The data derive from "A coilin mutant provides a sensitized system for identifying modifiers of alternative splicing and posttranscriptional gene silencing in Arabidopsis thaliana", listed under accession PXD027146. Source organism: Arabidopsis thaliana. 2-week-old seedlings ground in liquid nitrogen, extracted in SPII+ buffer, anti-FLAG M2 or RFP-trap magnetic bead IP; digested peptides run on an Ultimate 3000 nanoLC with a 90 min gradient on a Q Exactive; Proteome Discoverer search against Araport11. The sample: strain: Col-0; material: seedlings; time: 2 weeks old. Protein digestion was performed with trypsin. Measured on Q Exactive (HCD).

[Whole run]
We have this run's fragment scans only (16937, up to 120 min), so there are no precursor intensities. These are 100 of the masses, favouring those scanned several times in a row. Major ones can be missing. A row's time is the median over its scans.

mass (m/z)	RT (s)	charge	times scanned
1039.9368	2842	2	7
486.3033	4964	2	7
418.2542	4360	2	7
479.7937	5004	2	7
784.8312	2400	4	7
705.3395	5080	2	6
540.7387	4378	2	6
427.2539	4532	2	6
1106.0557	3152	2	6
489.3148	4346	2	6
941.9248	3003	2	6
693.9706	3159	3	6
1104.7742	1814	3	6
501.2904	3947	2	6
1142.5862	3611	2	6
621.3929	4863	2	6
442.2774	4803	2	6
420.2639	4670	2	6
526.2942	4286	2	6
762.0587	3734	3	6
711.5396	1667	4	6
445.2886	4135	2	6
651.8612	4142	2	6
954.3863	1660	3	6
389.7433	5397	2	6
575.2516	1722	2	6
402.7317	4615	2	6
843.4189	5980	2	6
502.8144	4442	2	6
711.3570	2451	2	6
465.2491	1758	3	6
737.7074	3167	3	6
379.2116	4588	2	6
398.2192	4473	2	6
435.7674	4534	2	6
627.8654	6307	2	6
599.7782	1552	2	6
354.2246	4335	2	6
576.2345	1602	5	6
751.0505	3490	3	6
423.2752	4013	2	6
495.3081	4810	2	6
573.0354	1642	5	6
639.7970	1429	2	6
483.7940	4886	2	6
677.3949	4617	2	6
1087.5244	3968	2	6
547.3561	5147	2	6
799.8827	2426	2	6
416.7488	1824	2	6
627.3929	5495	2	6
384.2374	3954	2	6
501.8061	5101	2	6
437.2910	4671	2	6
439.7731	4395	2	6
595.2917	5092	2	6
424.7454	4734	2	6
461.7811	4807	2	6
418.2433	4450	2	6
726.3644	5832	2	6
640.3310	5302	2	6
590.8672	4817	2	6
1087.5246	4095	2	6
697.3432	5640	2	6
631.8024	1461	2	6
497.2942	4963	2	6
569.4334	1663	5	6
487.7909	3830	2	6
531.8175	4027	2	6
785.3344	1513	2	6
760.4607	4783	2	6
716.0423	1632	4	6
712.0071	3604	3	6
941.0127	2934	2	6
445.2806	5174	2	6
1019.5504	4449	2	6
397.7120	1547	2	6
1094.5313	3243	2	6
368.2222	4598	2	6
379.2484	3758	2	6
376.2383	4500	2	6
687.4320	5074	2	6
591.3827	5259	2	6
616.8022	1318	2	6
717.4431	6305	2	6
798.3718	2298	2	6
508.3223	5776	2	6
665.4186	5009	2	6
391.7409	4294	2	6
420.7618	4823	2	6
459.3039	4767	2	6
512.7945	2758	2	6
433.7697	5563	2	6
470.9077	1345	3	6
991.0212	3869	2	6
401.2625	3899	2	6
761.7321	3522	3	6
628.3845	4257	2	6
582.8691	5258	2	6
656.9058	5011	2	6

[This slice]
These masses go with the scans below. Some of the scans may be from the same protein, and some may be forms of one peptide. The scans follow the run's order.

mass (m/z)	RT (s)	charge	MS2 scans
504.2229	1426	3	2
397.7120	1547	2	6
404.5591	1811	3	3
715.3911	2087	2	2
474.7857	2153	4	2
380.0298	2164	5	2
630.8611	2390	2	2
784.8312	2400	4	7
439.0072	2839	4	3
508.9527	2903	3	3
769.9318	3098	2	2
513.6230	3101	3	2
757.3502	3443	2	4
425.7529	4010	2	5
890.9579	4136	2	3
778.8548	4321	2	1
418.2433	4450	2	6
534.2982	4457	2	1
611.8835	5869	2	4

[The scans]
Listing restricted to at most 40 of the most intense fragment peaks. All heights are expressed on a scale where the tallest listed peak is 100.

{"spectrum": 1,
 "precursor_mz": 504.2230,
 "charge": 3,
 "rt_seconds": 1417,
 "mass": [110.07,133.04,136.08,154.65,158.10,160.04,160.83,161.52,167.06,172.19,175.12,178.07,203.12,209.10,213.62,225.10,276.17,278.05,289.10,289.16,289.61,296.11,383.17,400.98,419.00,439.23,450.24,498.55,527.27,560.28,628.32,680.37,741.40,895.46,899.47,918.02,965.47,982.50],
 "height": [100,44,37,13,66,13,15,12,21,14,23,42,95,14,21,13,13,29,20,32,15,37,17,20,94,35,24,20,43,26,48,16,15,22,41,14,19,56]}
Proposed sequence: C[Carbamidomethyl]QC[Carbamidomethyl]YASLTTHGGR
Assignment confidence: 99%
Source protein: Gibberellin-regulated protein 1 (GASA1, P46689)
Peak annotations:
H immonium	110.07
a1	133.04
Y immonium	136.08
y1	175.12
y4 2+	213.62
b2	289.10
y3	289.16
y9 2+	450.24
precursor-NH3 3+	498.55
y5	527.27
y6	628.32
y7	741.40
y9	899.47

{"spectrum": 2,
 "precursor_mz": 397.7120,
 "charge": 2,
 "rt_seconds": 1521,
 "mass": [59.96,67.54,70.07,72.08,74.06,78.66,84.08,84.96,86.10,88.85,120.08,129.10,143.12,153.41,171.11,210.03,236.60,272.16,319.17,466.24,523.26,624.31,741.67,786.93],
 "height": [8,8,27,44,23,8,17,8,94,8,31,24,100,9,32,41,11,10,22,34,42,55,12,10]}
Proposed sequence: GLTGFGSR
Assignment confidence: 80%
Peak annotations:
T immonium	74.06
L/I immonium	86.10
F immonium	120.08
a2	143.12
b2	171.11
b3	272.16
y3	319.17
y4	466.24
y5	523.26
y6	624.31

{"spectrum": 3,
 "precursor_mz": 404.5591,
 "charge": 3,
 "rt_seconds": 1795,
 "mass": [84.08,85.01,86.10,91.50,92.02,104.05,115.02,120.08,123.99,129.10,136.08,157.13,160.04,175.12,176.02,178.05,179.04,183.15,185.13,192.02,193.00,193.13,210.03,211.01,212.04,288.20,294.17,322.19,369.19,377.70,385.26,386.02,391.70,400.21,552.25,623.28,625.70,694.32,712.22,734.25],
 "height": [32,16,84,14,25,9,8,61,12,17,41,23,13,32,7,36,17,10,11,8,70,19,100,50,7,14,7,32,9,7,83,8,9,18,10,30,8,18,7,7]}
Proposed sequence: KKEMYFPIR
Assignment confidence: 80%
Source protein: Large ribosomal subunit protein uL29z (RPL35A, Q9SF53) (or a close relative), if the peptide is right
Peak annotations:
K-NH3 immonium	84.08
L/I immonium	86.10
M immonium	104.05
F immonium	120.08
b2 2+	129.10
Y immonium	136.08
y1	175.12
y3 2+	193.13
y2	288.20
y3	385.26
KEMY internal	552.25

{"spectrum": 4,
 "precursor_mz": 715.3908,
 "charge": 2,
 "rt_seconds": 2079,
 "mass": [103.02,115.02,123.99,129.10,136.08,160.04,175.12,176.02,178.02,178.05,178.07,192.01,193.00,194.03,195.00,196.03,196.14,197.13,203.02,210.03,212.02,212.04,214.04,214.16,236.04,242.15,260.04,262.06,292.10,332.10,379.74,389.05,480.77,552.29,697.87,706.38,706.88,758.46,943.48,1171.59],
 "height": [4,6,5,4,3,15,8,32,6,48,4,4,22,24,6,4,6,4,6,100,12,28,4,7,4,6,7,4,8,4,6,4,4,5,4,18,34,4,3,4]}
Proposed sequence: QLVESDINSLRR
Assignment confidence: 45%
Peak annotations:
y1	175.12
a2	214.16
b2	242.15
y6 2+	379.74
y8 2+	480.77
precursor-H2O 2+	706.38
precursor-NH3 2+	706.88
y6	758.46

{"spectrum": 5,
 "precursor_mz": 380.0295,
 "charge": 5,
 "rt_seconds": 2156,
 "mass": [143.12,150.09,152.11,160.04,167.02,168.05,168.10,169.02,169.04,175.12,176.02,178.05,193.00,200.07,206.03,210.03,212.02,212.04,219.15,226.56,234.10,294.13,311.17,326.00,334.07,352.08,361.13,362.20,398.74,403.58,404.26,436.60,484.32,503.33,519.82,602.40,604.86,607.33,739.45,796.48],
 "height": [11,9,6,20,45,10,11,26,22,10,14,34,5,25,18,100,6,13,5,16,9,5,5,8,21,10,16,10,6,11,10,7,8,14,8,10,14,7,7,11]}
Proposed sequence: VATGLFVGLNKGHVVTKR
Assignment confidence: 99%
Source protein: Large ribosomal subunit protein eL36x (RPL36C, Q9LZ57)
Peak annotations:
a2	143.12
y1	175.12
b4-H2O	311.17
y7 2+	398.74
y11 3+	403.58
y3	404.26
y12 3+	436.60
y4	503.33
y9 2+	519.82
y5	602.40
y11 2+	604.86
y6	739.45
y7	796.48

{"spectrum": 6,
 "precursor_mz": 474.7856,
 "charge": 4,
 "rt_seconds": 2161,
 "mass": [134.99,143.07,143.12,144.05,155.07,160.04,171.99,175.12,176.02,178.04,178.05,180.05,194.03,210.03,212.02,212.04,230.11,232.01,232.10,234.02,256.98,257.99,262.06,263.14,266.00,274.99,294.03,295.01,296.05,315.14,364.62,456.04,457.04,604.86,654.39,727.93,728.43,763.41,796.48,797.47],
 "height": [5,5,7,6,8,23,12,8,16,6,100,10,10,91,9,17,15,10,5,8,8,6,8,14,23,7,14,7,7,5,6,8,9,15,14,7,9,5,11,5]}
Same neutral mass as scan 5, at another charge and at about the same time. The peaks in common include scan 5's y1, y7 and y11 2+.
Proposed sequence: VATGLFVGLNKGHVVTKR
Assignment confidence: 90%
Source protein: Large ribosomal subunit protein eL36x (RPL36C, Q9LZ57)
Peak annotations:
a2	143.12
y1	175.12
y11 2+	604.86
y12 2+	654.39
y13 2+	727.93
y13 2+ iso1	728.43
y7	796.48

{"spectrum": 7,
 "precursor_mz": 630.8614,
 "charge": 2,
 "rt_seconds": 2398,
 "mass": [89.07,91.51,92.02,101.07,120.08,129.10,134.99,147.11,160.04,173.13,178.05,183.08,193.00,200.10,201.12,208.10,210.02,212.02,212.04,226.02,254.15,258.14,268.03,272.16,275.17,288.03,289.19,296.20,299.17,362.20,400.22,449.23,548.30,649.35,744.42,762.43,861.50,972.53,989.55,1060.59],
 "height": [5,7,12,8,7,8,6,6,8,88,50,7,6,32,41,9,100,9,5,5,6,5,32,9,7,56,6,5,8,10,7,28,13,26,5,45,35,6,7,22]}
Proposed sequence: SIAQVLTVSSQK
Assignment confidence: 99%
Source protein: Large ribosomal subunit protein uL29z (RPL35A, Q9SF53) (or a close relative)
Peak annotations:
Q immonium	101.07
y1-H2O	129.10
y1	147.11
a2	173.13
AQ internal	200.10
b2	201.12
b3-H2O	254.15
y2-NH3	258.14
b3	272.16
y2	275.17
AQV internal	299.17
y3	362.20
b4	400.22
y4	449.23
y5	548.30
y6	649.35
y7-H2O	744.42
y7	762.43
y8	861.50
y9-NH3	972.53
y10	1060.59

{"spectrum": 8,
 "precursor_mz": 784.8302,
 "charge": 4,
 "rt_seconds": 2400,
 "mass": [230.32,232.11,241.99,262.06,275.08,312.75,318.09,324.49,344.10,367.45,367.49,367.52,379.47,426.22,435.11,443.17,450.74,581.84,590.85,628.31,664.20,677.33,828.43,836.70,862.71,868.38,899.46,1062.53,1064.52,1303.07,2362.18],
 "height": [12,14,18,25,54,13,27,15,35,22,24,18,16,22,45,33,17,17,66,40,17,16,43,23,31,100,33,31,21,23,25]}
Proposed sequence: C[Carbamidomethyl]NC[Carbamidomethyl]VPPGTYGNYDKC[Carbamidomethyl]QC[Carbamidomethyl]YASLTTHGGR
Assignment confidence: 90%
Source protein: Gibberellin-regulated protein 1 (GASA1, P46689)
Peak annotations:
b2	275.08
y4	426.22
b3	435.11
y6	628.31
y8	828.43
y23 3+	868.38
y9	899.46
y10	1062.53

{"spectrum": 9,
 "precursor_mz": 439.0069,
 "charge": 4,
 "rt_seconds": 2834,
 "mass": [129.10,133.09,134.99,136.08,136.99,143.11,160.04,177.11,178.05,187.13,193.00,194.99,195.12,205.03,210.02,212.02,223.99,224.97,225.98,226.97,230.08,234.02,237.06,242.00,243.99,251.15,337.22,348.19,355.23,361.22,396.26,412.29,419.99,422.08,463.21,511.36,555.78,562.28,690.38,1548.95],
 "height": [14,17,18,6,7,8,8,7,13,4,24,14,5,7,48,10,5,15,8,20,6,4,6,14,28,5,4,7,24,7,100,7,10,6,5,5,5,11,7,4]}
Proposed sequence: VKLAVLQFYKVDGSGK selected as M+1
Assignment confidence: 90%
Source protein: Ubiquitin-ribosomal protein eS31y fusion protein (RPS27AB, P59232) (or a close relative)
Peak annotations:
y1-H2O	129.10
Y immonium	136.08
y4	348.19
b4	412.29
y5	463.21
b5	511.36
y10-H2O 2+	555.78
y6	562.28
y7	690.38

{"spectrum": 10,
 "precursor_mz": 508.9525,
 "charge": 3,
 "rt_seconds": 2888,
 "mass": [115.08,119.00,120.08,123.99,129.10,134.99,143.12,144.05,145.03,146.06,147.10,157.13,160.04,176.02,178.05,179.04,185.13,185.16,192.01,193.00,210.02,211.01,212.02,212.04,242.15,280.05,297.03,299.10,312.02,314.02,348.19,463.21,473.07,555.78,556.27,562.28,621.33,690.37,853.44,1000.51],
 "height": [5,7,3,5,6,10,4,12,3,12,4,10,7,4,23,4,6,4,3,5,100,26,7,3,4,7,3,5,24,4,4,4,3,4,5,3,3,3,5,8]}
Proposed sequence: LAVLQFYKVDGSGK
Assignment confidence: 99%
Source protein: Ubiquitin-ribosomal protein eS31y fusion protein (RPS27AB, P59232) (or a close relative)
Peak annotations:
F immonium	120.08
y1-H2O	129.10
a2	157.13
b2	185.13
y4	348.19
y5	463.21
y10-H2O 2+	555.78
y10-NH3 2+	556.27
y6	562.28
y11 2+	621.33
y7	690.37
y8	853.44
y9	1000.51

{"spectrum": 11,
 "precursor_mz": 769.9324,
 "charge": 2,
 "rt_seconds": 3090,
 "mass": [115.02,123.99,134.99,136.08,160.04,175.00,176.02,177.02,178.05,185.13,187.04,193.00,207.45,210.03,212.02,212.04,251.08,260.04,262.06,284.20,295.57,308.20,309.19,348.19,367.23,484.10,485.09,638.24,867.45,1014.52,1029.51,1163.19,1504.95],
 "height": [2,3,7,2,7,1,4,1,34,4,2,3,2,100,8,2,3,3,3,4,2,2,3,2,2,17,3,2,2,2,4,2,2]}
Proposed sequence: LAVLQFYKIDGSGK
Assignment confidence: 90%
Source protein: Ubiquitin-ribosomal protein eS31x fusion protein (RPS27AC, P59233)
Peak annotations:
Y immonium	136.08
b2	185.13
b3	284.20
y4	348.19
y8	867.45
y9	1014.52

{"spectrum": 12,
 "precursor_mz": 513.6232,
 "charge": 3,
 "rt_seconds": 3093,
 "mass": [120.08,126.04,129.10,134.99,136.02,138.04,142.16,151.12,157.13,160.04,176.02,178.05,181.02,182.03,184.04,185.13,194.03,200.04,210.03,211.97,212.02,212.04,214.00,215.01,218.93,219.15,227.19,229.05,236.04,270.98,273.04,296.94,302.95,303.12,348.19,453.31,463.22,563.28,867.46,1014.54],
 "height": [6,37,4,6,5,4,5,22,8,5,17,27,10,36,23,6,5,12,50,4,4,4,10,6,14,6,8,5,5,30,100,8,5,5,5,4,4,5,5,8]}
Same neutral mass as scan 11, at another charge and at about the same time. The peaks in common include scan 11's b2, y4, y8 and y9.
Proposed sequence: LAVLQFYKIDGSGK
Assignment confidence: 90%
Source protein: Ubiquitin-ribosomal protein eS31x fusion protein (RPS27AC, P59233)
Peak annotations:
F immonium	120.08
y1-H2O	129.10
a2	157.13
b2	185.13
y4	348.19
y5	463.22
y10-NH3 2+	563.28
y8	867.46
y9	1014.54

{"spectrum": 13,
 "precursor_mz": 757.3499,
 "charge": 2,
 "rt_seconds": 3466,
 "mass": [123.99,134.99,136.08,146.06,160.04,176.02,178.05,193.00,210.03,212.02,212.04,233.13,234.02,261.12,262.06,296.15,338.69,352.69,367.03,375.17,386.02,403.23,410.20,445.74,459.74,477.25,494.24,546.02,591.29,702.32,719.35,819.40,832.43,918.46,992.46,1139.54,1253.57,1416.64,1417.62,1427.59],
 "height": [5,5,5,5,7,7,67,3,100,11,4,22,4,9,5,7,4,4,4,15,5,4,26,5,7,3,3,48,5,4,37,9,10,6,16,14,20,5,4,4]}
Proposed sequence: PYNFC[Carbamidomethyl]LPSLSC[Carbamidomethyl]R
Assignment confidence: 99%
Peak annotations:
Y immonium	136.08
a2	233.13
b2	261.12
b3	375.17
y6-NH3	702.32
y6	719.35
y7	832.43
y8	992.46
y9	1139.54
y10	1253.57
y11	1416.64

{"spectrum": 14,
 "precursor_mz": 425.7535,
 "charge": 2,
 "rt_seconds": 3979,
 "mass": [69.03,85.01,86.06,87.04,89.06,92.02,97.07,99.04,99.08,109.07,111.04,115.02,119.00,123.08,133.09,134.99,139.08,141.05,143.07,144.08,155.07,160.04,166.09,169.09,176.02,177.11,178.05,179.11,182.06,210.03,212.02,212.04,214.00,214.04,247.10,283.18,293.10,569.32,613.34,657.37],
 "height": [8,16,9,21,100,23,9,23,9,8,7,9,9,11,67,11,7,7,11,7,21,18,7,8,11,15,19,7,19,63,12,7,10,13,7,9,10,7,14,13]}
Proposed sequence: not identified

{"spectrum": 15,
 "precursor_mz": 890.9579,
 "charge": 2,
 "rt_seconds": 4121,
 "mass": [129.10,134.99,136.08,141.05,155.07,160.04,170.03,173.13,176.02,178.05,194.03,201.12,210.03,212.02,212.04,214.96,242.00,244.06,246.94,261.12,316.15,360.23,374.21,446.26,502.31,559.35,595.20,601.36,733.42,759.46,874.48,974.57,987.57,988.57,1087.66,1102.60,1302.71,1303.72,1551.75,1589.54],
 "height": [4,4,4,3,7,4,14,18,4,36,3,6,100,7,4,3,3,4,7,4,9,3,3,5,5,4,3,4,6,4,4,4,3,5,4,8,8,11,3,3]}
Proposed sequence: SDYDNVIGALPYLKVN
Assignment confidence: 75%
Source protein: Large ribosomal subunit protein bL35c (RPL35, Q8VZ55), if the peptide is right
Peak annotations:
Y immonium	136.08
y3	360.23
b5	595.20
y6	733.42
y9	974.57
y10	1087.66

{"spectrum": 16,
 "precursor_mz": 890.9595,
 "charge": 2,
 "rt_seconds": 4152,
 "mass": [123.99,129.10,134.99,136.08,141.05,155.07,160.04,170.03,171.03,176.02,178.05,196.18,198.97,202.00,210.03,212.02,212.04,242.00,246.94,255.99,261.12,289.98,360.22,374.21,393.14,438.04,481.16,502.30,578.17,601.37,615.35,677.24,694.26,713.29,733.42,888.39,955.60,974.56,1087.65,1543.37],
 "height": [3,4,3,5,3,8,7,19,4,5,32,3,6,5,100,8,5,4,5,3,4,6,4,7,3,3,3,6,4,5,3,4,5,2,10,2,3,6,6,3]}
Proposed sequence: SDYDNVIGALPYLKVN
Assignment confidence: 90%
Source protein: Large ribosomal subunit protein bL35c (RPL35, Q8VZ55)
Peak annotations:
Y immonium	136.08
y3	360.22
b4	481.16
b5-NH3	578.17
b6-NH3	677.24
b6	694.26
y6	733.42
y9	974.56
y10	1087.65

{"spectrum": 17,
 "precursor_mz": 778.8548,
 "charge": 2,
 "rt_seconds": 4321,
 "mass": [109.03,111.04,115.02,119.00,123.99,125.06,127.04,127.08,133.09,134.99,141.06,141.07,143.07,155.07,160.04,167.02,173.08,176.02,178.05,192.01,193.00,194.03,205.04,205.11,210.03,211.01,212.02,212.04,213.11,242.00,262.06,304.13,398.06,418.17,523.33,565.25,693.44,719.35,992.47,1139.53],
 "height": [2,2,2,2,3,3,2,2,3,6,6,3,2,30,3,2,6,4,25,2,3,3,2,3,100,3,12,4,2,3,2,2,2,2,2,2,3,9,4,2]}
Proposed sequence: [Carbamyl]-PYNFC[Carbamidomethyl]LPSLSC[Carbamidomethyl]R
Assignment confidence: 40%
Peak annotations:
b1	141.07
b2	304.13
b3	418.17
b4	565.25
y6	719.35
y8	992.47
y9	1139.53

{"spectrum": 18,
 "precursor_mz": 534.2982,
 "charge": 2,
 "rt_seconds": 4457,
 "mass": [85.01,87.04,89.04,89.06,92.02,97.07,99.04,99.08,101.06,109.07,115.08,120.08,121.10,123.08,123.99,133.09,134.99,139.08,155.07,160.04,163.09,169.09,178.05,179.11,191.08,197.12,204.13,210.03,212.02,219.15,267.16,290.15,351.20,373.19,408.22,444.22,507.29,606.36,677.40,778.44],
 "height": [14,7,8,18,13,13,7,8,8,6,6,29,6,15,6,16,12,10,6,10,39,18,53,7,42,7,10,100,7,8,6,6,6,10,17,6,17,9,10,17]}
Proposed sequence: [Carbamyl]-FVTAVVGFGK
Assignment confidence: 90%
Source protein: Small ribosomal subunit protein eS30z/eS30y/eS30x (RPS30A, P49689)
Peak annotations:
F immonium	120.08
a1	163.09
b1	191.08
y2	204.13
b2	290.15
y3	351.20
b3-H2O	373.19
y4	408.22
b4-H2O	444.22
y5	507.29
y6	606.36
y7	677.40
y8	778.44

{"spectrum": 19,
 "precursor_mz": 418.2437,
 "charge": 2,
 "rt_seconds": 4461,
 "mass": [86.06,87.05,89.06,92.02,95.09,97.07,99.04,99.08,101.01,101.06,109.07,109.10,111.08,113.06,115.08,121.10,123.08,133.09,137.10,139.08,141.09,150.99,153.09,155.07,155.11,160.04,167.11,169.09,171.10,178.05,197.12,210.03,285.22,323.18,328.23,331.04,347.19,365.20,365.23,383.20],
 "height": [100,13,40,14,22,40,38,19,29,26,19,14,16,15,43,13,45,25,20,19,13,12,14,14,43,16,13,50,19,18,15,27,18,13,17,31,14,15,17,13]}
Proposed sequence: no peptide assigned

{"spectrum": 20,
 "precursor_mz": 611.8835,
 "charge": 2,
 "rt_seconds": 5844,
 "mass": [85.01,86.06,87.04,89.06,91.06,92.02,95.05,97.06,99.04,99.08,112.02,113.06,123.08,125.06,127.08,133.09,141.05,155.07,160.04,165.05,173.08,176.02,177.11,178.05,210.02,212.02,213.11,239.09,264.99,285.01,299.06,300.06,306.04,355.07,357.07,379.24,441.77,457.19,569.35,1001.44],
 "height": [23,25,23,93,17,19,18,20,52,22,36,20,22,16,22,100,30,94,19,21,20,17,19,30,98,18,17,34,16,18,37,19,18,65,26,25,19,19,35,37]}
Proposed sequence: no reliable match

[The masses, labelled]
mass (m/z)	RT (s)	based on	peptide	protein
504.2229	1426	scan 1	C[Carbamidomethyl]QC[Carbamidomethyl]YASLTTHGGR	GASA1
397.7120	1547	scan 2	GLTGFGSR (uncertain)	-
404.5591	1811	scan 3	KKEMYFPIR (uncertain)	RPL35A (or a close relative), if the peptide is right
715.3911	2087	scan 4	QLVESDINSLRR (only a guess)	-
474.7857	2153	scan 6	VATGLFVGLNKGHVVTKR	RPL36C
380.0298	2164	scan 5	VATGLFVGLNKGHVVTKR	RPL36C
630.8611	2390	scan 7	SIAQVLTVSSQK	RPL35A (or a close relative)
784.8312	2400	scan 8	C[Carbamidomethyl]NC[Carbamidomethyl]VPPGTYGNYDKC[Carbamidomethyl]QC[Carbamidomethyl]YASLTTHGGR	GASA1
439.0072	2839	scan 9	VKLAVLQFYKVDGSGK selected as M+1	RPS27AB (or a close relative)
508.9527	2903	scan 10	LAVLQFYKVDGSGK	RPS27AB (or a close relative)
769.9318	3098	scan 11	LAVLQFYKIDGSGK	RPS27AC
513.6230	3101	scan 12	LAVLQFYKIDGSGK	RPS27AC
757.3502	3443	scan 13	PYNFC[Carbamidomethyl]LPSLSC[Carbamidomethyl]R	-
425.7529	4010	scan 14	not assigned	-
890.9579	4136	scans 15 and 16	SDYDNVIGALPYLKVN	RPL35
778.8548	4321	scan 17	[Carbamyl]-PYNFC[Carbamidomethyl]LPSLSC[Carbamidomethyl]R (only a guess)	-
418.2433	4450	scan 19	not assigned	-
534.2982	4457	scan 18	[Carbamyl]-FVTAVVGFGK	RPS30A
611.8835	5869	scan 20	not assigned	-

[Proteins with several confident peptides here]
- Scans 1 and 8: 2 peptides of Gibberellin-regulated protein 1 (GASA1, P46689). These scans cover residues 68-94 of its 98 residues.
- Scans 9 and 10: 2 peptides of Ubiquitin-ribosomal protein eS31y fusion protein (RPS27AB, P59232). These scans cover residues 98-113 of its 157 residues. Each could also come from a close relative.